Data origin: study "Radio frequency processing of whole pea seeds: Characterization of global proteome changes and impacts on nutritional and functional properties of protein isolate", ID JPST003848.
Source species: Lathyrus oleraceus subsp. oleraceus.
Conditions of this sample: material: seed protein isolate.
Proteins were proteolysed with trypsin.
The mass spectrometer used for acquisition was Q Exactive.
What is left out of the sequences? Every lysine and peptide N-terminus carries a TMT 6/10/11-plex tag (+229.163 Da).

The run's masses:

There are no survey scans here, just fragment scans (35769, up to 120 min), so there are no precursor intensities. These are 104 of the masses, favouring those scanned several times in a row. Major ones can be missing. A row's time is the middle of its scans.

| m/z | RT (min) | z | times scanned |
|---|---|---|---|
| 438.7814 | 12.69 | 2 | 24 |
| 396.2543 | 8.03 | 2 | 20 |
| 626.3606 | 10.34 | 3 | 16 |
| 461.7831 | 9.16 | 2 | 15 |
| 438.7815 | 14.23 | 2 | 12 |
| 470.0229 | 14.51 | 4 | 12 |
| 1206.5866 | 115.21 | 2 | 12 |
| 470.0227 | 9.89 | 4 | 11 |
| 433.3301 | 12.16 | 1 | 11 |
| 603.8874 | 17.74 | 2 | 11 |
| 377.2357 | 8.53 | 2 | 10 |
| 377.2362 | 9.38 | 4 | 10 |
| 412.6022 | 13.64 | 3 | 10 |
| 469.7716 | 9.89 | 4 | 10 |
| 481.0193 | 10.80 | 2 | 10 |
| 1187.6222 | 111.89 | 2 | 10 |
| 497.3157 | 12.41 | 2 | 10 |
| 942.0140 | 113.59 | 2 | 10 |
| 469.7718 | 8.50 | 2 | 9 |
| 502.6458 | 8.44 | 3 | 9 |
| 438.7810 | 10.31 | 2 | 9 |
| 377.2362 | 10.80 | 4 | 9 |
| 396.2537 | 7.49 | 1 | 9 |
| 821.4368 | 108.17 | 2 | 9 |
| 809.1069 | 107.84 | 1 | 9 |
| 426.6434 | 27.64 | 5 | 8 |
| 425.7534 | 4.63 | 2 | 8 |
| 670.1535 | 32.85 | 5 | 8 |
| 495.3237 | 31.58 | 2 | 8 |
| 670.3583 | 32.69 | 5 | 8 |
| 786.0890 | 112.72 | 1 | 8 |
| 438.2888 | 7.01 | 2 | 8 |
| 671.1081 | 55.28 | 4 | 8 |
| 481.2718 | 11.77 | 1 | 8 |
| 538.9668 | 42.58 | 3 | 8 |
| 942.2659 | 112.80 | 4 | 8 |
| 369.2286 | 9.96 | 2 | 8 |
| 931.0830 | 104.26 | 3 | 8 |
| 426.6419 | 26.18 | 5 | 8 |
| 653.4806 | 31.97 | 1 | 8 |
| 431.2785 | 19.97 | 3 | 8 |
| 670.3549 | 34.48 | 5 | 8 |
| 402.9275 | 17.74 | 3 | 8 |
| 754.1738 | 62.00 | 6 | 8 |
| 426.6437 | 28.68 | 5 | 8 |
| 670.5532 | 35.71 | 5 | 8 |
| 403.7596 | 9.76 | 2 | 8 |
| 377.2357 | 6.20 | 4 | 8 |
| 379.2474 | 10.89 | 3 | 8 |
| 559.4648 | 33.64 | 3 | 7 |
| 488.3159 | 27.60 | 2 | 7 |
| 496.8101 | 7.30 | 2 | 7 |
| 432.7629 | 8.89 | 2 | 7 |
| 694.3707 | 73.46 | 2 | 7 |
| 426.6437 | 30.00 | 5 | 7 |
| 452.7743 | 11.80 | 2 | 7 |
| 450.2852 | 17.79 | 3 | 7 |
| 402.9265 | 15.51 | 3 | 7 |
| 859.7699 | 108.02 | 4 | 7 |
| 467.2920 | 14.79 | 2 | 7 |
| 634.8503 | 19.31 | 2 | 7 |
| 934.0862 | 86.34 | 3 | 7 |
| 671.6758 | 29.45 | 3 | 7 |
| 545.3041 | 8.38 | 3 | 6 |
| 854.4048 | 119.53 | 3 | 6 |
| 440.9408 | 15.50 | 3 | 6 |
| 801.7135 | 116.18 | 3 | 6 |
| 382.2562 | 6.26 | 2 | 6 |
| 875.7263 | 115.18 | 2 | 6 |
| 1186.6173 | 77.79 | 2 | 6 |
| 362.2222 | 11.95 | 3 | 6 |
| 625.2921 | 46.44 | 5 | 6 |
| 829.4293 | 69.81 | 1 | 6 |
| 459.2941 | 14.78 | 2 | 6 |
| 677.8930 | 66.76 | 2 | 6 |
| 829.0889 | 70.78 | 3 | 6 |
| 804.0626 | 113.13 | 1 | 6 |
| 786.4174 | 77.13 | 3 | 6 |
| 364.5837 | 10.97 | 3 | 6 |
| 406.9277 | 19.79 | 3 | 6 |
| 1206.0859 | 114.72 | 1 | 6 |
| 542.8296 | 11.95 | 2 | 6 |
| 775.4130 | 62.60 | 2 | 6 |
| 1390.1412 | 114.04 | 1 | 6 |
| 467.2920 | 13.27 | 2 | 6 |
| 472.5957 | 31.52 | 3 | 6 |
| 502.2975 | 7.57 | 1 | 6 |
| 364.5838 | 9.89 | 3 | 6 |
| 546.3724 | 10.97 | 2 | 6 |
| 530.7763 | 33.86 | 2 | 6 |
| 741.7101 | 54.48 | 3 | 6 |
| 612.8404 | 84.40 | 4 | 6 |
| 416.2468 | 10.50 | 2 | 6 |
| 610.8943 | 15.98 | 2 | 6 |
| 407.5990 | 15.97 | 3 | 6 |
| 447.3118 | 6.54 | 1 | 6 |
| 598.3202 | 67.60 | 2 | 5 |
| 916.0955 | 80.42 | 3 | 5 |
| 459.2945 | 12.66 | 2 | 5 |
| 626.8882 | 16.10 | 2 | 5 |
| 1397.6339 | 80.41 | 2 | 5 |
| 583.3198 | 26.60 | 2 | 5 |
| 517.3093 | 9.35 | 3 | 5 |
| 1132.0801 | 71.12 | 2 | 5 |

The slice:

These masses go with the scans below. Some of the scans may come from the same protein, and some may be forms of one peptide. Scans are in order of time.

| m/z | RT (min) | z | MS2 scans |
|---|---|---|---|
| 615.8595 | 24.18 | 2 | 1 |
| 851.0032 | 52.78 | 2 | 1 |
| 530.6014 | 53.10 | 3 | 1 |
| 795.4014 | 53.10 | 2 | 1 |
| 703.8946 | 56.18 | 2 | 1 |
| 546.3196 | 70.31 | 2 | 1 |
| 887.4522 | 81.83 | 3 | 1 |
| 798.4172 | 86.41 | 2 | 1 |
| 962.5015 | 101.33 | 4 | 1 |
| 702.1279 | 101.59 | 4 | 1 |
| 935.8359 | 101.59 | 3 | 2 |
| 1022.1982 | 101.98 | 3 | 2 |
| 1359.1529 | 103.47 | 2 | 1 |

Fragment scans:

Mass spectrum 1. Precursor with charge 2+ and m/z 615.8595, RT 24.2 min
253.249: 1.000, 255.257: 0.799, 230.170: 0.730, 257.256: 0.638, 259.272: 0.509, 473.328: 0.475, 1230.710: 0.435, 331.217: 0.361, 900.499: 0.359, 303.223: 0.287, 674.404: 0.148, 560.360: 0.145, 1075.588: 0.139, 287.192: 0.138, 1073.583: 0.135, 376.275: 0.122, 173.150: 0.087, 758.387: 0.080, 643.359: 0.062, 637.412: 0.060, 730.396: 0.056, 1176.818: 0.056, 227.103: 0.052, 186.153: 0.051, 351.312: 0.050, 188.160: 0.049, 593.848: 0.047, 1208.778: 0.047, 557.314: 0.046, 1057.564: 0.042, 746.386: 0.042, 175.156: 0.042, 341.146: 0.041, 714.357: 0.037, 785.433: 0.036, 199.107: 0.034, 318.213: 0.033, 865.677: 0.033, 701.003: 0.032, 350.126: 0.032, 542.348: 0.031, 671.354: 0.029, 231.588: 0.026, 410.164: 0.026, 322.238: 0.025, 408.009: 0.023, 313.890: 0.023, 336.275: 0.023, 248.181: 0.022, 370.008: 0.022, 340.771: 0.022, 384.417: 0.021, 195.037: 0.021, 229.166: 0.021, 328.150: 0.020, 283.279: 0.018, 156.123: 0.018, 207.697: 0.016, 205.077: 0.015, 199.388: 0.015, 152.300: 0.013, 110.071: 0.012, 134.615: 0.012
Fragment ions:
- cleaved tag, 230.170
- y2, 473.328
- parent, 1230.710
- b1, 331.217
- y6, 900.499
- a1, 303.223
- y4, 674.404
- y3, 560.360
- y1, 376.275
- b5, 758.387
- a4, 643.359
- a5, 730.396
- b3, 557.314
- PEN internal, 341.146
- y5-H2O, 785.433
- y3-H2O, 542.348
- b4, 671.354
Top candidate: TPENSPK (very strong, 98%)
From: RanBD1 domain-containing protein (KIW84_077119, A0A9D4W018)

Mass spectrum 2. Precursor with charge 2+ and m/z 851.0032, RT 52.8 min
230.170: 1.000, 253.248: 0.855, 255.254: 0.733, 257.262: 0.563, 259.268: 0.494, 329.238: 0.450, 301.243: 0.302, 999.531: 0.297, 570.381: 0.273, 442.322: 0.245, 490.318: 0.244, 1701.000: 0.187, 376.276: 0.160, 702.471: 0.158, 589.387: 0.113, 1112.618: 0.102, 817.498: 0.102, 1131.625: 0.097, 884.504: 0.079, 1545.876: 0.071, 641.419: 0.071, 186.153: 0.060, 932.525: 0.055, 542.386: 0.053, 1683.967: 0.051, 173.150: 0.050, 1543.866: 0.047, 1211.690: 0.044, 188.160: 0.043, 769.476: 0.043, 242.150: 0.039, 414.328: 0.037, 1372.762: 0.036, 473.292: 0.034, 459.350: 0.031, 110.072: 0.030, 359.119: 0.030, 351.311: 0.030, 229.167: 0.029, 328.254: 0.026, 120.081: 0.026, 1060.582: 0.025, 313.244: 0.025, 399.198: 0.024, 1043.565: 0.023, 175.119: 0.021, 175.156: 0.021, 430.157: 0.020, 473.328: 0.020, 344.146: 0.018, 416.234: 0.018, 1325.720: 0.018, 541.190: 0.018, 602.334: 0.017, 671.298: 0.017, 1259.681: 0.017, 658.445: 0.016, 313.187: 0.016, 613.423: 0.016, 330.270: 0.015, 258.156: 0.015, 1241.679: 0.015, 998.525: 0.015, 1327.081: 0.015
Fragment ions:
- cleaved tag, 230.170
- b1, 329.238
- a1, 301.243
- b7, 999.531
- b3, 570.381
- b2, 442.322
- y2, 490.318
- parent, 1701.000
- y1, 376.276
- y4, 702.471
- y3, 589.387
- b8, 1112.618
- y5, 817.498
- y8, 1131.625
- b6, 884.504
- b4, 641.419
- y6, 932.525
- a3, 542.386
- b9, 1211.690
- b5, 769.476
- a2, 414.328
- y10, 1372.762
- y2-NH3, 473.292
- QDD internal, 359.119
- y7, 1060.582
- y7-NH3, 1043.565
- AQDD internal, 430.157
- DDL internal, 344.146
- b10, 1325.720
- y9, 1259.681
- LQA internal, 313.187
- a4, 613.423
- y9-H2O, 1241.679
Top candidate: VLQAQDDLVNK (very strong, 99%)
From: V-type proton ATPase subunit E1 (KIW84_025396, A0A9D5B8X4)

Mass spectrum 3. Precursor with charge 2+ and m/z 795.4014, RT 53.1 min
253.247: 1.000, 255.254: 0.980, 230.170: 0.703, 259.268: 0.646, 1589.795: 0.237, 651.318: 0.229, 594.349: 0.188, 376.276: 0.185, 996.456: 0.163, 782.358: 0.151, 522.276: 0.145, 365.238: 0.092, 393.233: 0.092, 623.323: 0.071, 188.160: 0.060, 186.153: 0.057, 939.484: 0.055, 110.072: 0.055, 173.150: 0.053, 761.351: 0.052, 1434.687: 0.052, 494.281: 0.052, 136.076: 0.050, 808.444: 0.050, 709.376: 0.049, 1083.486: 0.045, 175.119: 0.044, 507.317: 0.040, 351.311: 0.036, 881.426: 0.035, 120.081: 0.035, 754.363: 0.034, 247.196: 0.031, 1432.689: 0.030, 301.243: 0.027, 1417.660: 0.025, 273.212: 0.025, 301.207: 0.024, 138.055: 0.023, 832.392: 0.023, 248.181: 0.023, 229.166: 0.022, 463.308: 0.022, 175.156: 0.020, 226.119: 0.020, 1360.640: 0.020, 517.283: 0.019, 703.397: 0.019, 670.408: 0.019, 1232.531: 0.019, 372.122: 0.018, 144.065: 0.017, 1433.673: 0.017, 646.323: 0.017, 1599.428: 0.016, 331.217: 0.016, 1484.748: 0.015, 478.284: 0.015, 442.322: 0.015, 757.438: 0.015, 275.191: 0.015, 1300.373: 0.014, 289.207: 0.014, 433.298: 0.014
Fragment ions:
- cleaved tag, 230.170
- parent, 1589.795
- b3, 651.318
- y3, 594.349
- y1, 376.276
- b6, 996.456
- b4, 782.358
- b2, 522.276
- a1, 365.238
- b1, 393.233
- a3, 623.323
- y6, 939.484
- a2, 494.281
- imm. Y, 136.076
- y5, 808.444
- y4, 709.376
- b7, 1083.486
- y2, 507.317
- b5, 881.426
- a4, 754.363
Top candidate: YEEMVDSMK (very strong, 99%)
From: 14-3-3 domain-containing protein (KIW84_057614, A0A9D4X6D3)

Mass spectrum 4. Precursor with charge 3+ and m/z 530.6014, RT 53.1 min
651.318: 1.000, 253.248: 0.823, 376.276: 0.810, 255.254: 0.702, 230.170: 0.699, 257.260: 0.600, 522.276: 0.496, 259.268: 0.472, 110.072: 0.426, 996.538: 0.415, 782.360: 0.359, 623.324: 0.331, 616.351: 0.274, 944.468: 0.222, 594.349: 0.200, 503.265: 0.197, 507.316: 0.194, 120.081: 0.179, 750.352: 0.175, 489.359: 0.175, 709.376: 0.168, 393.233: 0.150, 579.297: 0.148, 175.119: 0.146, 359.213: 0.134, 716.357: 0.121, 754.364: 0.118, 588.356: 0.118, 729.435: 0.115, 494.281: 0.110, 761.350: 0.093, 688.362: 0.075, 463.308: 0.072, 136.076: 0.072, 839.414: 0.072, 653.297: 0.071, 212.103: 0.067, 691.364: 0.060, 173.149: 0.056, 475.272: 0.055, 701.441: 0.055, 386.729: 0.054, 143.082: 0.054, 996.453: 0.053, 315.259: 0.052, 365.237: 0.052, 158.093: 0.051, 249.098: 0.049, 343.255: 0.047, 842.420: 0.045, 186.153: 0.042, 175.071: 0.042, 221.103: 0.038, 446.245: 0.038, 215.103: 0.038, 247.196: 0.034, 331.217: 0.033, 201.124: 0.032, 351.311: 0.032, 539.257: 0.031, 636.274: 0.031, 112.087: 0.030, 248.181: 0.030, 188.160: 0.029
The same neutral mass as scan 3, in a different charge state and at about the same time. Recurring here: that scan's b2, b3, b4, b6, y1, y2, y3 and y4.
Fragment ions:
- b3, 651.318
- y1, 376.276
- cleaved tag, 230.170
- b2, 522.276
- b4, 782.360
- a3, 623.324
- y3, 594.349
- y2, 507.316
- y4, 709.376
- b1, 393.233
- a4, 754.364
- a2, 494.281
- imm. Y, 136.076
- y4-H2O, 691.364
- b6, 996.453
- a1, 365.237
Top candidate: YEEMVDSMK (very strong, 99%)
From: 14-3-3 domain-containing protein (KIW84_057614, A0A9D4X6D3)

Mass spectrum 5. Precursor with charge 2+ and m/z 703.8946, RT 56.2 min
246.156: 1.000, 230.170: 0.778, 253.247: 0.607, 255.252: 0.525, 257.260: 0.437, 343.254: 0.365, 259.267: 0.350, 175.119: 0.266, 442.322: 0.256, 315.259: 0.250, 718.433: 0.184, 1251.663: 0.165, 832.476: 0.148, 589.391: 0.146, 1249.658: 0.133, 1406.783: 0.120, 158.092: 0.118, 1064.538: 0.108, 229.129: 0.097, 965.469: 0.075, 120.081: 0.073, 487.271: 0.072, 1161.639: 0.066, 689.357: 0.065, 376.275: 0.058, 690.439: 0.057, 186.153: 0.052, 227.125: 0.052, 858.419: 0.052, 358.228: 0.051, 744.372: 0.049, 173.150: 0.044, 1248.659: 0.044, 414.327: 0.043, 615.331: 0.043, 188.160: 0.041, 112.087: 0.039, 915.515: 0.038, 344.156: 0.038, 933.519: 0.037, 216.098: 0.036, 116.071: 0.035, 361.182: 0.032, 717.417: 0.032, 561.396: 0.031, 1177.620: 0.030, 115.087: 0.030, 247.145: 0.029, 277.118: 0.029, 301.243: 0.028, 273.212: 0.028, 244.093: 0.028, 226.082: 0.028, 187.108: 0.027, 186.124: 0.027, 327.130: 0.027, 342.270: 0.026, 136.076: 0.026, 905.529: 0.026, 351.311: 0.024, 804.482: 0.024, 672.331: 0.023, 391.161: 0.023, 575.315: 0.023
Fragment ions:
- y2, 246.156
- cleaved tag, 230.170
- b1, 343.254
- y1, 175.119
- b2, 442.322
- a1, 315.259
- b4, 718.433
- b5, 832.476
- b3, 589.391
- parent, 1406.783
- y1-NH3, 158.092
- y9, 1064.538
- y2-NH3, 229.129
- y8, 965.469
- imm. F, 120.081
- b8, 1161.639
- y6, 689.357
- a4, 690.439
- a2, 414.327
- imm. R-NH3, 112.087
- b6-H2O, 915.515
- y3-NH3, 344.156
- b6, 933.519
- NT internal, 216.098
- y3, 361.182
- a3, 561.396
- VF internal, 247.145
- FE internal, 277.118
- EN internal, 244.093
- EN-H2O internal, 226.082
- a6, 905.529
- a5, 804.482
- y6-NH3, 672.331
- FEN internal, 391.161
- y5, 575.315
Top candidate: IVFENTLDAR (very strong, 99%)
From: V-type proton ATPase subunit E1 (KIW84_025396, A0A9D5B8X4)

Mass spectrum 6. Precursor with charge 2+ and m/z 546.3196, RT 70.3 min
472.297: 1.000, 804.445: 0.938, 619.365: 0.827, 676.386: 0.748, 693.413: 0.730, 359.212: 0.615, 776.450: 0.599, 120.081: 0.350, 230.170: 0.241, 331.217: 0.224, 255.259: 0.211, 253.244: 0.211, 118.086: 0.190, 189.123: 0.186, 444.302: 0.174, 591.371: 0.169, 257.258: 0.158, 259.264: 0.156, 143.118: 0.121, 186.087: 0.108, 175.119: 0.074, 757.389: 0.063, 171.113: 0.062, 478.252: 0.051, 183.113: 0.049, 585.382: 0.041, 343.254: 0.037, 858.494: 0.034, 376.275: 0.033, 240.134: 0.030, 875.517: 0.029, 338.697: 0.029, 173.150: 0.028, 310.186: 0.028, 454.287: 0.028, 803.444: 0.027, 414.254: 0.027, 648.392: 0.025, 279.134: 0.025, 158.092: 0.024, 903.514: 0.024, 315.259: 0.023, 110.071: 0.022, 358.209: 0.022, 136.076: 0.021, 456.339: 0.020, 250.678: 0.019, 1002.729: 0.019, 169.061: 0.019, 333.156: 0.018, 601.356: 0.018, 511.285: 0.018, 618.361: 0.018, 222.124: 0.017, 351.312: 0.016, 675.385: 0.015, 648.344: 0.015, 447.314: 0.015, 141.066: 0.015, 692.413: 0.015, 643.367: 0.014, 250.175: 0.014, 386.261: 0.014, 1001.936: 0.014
Fragment ions:
- b2, 472.297
- b5, 804.445
- b3, 619.365
- b4, 676.386
- b1, 359.212
- a5, 776.450
- imm. F, 120.081
- cleaved tag, 230.170
- a1, 331.217
- y1, 118.086
- y2, 189.123
- a2, 444.302
- a3, 591.371
- GQ internal, 186.087
- y2-H2O, 171.113
- a6, 875.517
- b2-H2O, 454.287
- a4, 648.392
- GQ-CO internal, 158.092
- b6, 903.514
- FGQ internal, 333.156
- b3-H2O, 601.356
Top candidate: ELFGQVAV (very strong, 99%)
From: V-type proton ATPase subunit E1 (KIW84_025396, A0A9D5B8X4)

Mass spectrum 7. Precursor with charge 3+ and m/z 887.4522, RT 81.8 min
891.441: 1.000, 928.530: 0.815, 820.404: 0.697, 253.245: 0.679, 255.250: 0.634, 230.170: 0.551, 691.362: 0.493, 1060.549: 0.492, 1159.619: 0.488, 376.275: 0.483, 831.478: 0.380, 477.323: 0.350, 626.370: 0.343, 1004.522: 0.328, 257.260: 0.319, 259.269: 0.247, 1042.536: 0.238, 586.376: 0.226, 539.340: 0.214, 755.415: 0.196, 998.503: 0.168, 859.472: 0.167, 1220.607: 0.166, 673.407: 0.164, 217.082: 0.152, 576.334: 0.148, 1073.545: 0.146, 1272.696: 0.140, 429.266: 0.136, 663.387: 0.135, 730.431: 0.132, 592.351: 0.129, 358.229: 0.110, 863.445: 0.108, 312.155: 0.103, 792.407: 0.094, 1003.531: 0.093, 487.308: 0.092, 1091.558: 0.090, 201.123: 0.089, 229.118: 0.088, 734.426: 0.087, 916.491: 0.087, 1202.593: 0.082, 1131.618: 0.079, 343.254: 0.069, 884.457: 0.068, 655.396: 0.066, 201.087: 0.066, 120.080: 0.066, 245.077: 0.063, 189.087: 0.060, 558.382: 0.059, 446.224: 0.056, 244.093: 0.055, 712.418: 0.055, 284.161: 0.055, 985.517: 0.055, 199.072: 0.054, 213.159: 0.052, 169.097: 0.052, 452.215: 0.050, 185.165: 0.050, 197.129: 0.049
Fragment ions:
- b6, 891.441
- b5, 820.404
- cleaved tag, 230.170
- b4, 691.362
- y1, 376.275
- y3, 626.370
- b7, 1004.522
- y2, 539.340
- y4, 755.415
- y6, 998.503
- b9, 1220.607
- b3, 576.334
- b8-H2O, 1073.545
- b2, 429.266
- b1, 358.229
- a6, 863.445
- a5, 792.407
- b8, 1091.558
- b9-H2O, 1202.593
- y5, 884.457
- imm. F, 120.080
Top candidate: QAFDEAISELDTLNEESYK (very strong, 99%)
From: 14-3-3 domain-containing protein (KIW84_057614, A0A9D4X6D3)

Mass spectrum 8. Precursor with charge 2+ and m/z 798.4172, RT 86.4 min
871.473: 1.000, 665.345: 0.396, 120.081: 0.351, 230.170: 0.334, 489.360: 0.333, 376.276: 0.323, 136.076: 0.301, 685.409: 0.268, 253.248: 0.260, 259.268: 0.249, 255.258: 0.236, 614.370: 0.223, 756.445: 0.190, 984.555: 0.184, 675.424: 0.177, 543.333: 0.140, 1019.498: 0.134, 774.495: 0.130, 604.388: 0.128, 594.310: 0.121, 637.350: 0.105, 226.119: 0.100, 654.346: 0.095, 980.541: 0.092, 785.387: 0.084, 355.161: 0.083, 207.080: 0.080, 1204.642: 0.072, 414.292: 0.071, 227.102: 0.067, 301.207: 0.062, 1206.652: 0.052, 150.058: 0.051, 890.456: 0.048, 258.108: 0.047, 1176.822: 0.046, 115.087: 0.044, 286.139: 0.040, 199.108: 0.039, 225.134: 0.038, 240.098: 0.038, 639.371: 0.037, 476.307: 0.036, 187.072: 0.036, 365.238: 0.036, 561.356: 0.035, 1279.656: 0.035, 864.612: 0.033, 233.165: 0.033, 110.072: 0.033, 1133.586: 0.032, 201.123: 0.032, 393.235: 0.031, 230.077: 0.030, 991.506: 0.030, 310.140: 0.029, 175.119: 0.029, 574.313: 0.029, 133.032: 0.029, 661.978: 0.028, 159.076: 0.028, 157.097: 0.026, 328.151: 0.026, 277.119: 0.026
Fragment ions: -
Top candidate: none found
Part of the spectrum fits: AIEAAADIYGVDSIVADIK (3+, m/z 798.12): y1 376.276, b2 414.292, y2 489.360, b3 543.333, y3 604.388, b4 614.370, y4 675.424, b5 685.409, b6 756.445, y5 774.495, b7 871.473, b8 984.555, b10 1204.642

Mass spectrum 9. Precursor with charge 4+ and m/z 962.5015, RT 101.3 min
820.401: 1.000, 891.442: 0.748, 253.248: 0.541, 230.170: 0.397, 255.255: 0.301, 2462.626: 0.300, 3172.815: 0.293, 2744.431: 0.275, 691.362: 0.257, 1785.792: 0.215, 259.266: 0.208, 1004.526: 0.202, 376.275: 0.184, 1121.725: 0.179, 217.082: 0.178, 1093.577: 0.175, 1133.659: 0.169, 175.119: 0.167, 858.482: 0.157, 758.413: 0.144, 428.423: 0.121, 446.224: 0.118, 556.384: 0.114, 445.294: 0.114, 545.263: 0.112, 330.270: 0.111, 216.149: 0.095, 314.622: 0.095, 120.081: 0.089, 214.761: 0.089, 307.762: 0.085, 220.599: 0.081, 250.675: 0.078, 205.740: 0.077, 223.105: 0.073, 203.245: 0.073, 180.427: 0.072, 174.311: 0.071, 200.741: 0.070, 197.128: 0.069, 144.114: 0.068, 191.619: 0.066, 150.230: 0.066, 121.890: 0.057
Against scan 7, this peptide measures about 1186.64 Da heavier. The peaks in common include scan 7's b4, b5, b6 and b7.
Fragment ions:
- b5, 820.401
- b6, 891.442
- cleaved tag, 230.170
- b4, 691.362
- b7, 1004.526
- y1, 175.119
- imm. F, 120.081
Top candidate: QAFDEAISELDTLNEESYKDSTLIM[Oxidation]QLLR (weak, 60%)
From: 14-3-3 domain-containing protein (KIW84_057614, A0A9D4X6D3), if the peptide is right

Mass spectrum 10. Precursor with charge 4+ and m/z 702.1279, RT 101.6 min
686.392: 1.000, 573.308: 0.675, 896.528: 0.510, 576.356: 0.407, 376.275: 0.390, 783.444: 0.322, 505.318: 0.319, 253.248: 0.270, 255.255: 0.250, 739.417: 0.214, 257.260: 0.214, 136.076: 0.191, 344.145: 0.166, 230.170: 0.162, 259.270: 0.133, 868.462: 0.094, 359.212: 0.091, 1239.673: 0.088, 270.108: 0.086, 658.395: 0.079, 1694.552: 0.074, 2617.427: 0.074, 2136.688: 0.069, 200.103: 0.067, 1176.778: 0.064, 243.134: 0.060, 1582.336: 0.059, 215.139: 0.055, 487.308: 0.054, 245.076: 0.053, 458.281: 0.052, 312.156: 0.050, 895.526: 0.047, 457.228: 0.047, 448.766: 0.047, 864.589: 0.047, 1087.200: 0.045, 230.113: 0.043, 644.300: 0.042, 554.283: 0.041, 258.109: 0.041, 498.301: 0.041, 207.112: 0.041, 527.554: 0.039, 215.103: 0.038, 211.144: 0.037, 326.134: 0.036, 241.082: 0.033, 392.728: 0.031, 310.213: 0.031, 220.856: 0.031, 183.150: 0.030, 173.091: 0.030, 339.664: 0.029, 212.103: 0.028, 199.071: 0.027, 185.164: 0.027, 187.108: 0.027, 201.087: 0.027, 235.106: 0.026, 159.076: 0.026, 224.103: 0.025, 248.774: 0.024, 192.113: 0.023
Fragment ions:
- b4, 686.392
- b3, 573.308
- b6, 896.528
- y3, 576.356
- y1, 376.275
- b5, 783.444
- y2, 505.318
- y4, 739.417
- imm. Y, 136.076
- VED internal, 344.145
- cleaved tag, 230.170
- y5, 868.462
- b1, 359.212
- b9, 1239.673
- a4, 658.395
- AQ internal, 200.103
- LE internal, 243.134
- LE-CO internal, 215.139
- y2-H2O, 487.308
- ED internal, 245.076
- b2, 458.281
- LVED internal, 457.228
- SAA internal, 230.113
- PLVED internal, 554.283
- QE internal, 258.109
- YA-CO internal, 207.112
- VD internal, 215.103
- LP internal, 211.144
- VED-H2O internal, 326.134
- PLV internal, 310.213
- LP-CO internal, 183.150
- AE-CO internal, 173.091
- SAA-H2O internal, 212.103
- VD-CO internal, 187.108
- AE internal, 201.087
- YA internal, 235.106
- SA internal, 159.076
Top candidate: EVDLPLVEDVLESAAQEYAEK (very strong, 99%)
From: V-type proton ATPase subunit E1 (KIW84_025396, A0A9D5B8X4)

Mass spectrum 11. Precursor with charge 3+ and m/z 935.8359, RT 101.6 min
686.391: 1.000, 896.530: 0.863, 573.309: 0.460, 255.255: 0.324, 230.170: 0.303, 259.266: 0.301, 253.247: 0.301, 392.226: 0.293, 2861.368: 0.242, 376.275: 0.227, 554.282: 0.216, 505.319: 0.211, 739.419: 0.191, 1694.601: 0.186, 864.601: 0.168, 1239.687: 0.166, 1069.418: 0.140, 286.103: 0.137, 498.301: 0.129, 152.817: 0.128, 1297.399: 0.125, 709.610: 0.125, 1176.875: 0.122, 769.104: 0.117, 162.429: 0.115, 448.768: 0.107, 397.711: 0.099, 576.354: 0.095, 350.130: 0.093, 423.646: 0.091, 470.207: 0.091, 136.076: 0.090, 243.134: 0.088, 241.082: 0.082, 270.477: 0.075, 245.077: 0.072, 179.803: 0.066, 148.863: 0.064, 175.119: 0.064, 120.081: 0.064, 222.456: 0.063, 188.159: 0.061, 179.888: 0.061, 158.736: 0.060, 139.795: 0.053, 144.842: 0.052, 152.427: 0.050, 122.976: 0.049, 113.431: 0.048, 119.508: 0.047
Same neutral mass as scan 10, in a different charge state and at about the same time. Recurring here: scan 10's b3, b4, b6, y1, y2, y3 and y4.
Fragment ions:
- b4, 686.391
- b6, 896.530
- b3, 573.309
- cleaved tag, 230.170
- y1, 376.275
- PLVED internal, 554.282
- y2, 505.319
- y4, 739.419
- y3, 576.354
- imm. Y, 136.076
Top candidate: EVDLPLVEDVLESAAQEYAEK (strong, 90%)
From: V-type proton ATPase subunit E1 (KIW84_025396, A0A9D5B8X4)

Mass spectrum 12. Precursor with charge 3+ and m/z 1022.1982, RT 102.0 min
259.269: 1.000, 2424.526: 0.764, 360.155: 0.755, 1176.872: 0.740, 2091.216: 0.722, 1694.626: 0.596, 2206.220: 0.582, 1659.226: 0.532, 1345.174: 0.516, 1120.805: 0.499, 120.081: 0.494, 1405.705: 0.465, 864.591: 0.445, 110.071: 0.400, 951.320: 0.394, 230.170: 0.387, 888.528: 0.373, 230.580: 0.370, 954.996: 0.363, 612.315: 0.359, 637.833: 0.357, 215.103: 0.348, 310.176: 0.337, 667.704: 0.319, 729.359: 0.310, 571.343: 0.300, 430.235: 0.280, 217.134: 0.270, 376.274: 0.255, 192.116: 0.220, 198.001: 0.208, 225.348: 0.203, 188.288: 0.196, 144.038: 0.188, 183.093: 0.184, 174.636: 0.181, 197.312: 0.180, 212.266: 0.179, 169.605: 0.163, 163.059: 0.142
Fragment ions: -
Top candidate: no reliable match

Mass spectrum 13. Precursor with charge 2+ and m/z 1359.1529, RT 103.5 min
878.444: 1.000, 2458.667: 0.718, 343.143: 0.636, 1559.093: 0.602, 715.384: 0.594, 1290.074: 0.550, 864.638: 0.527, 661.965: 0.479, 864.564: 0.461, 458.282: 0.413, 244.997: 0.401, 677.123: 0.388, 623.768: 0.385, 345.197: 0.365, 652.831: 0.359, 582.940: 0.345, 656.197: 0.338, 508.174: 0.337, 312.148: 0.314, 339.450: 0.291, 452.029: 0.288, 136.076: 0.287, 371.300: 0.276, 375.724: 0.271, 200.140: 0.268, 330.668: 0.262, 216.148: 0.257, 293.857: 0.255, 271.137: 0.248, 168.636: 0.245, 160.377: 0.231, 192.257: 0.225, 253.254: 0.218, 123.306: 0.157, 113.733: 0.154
Fragment ions:
- b5, 878.444
- PMN internal, 343.143
- b4, 715.384
- b2, 458.282
- b1, 345.197
- imm. Y, 136.076
Top candidate: DIEQYYSTQIDEMPMNIGDLI (weak, 60%)
From: RNA helicase (KIW84_014160, A0A9D5BMF1), if the peptide is right

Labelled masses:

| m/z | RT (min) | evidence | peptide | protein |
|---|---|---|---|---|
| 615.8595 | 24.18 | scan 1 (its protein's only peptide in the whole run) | TPENSPK | RanBD1 domain-containing protein (A0A9D4W018) (rests on one peptide) |
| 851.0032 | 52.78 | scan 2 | VLQAQDDLVNK | V-type proton ATPase subunit E1 (A0A9D5B8X4) |
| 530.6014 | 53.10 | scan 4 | YEEMVDSMK | 14-3-3 domain-containing protein (A0A9D4X6D3) |
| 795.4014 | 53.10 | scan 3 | YEEMVDSMK | 14-3-3 domain-containing protein (A0A9D4X6D3) |
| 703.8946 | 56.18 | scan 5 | IVFENTLDAR | V-type proton ATPase subunit E1 (A0A9D5B8X4) |
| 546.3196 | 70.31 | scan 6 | ELFGQVAV | V-type proton ATPase subunit E1 (A0A9D5B8X4) |
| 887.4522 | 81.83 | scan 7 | QAFDEAISELDTLNEESYK | 14-3-3 domain-containing protein (A0A9D4X6D3) |
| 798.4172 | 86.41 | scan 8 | unknown | - |
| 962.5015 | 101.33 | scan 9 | QAFDEAISELDTLNEESYKDSTLIM[Oxidation]QLLR (uncertain) | 14-3-3 domain-containing protein (A0A9D4X6D3), if the peptide is right |
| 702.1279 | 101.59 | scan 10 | EVDLPLVEDVLESAAQEYAEK | V-type proton ATPase subunit E1 (A0A9D5B8X4) |
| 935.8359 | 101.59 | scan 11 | EVDLPLVEDVLESAAQEYAEK | V-type proton ATPase subunit E1 (A0A9D5B8X4) |
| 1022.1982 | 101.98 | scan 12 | unknown | - |
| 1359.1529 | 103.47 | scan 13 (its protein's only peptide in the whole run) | DIEQYYSTQIDEMPMNIGDLI (uncertain) | RNA helicase (A0A9D5BMF1), if the peptide is right (rests on one peptide) |

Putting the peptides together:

- Scans 2, 5, 6, 10 and 11: 4 peptides of V-type proton ATPase subunit E1 (KIW84_025396, A0A9D5B8X4). These scans cover residues 134-144, 189-209, 252-261 and 276-283 of its 283 residues.
- Scans 3, 4 and 7: 2 peptides of 14-3-3 domain-containing protein (KIW84_057614, A0A9D4X6D3). These scans cover residues 23-31 and 200-218 of its 261 residues. Scan 9 may belong here too.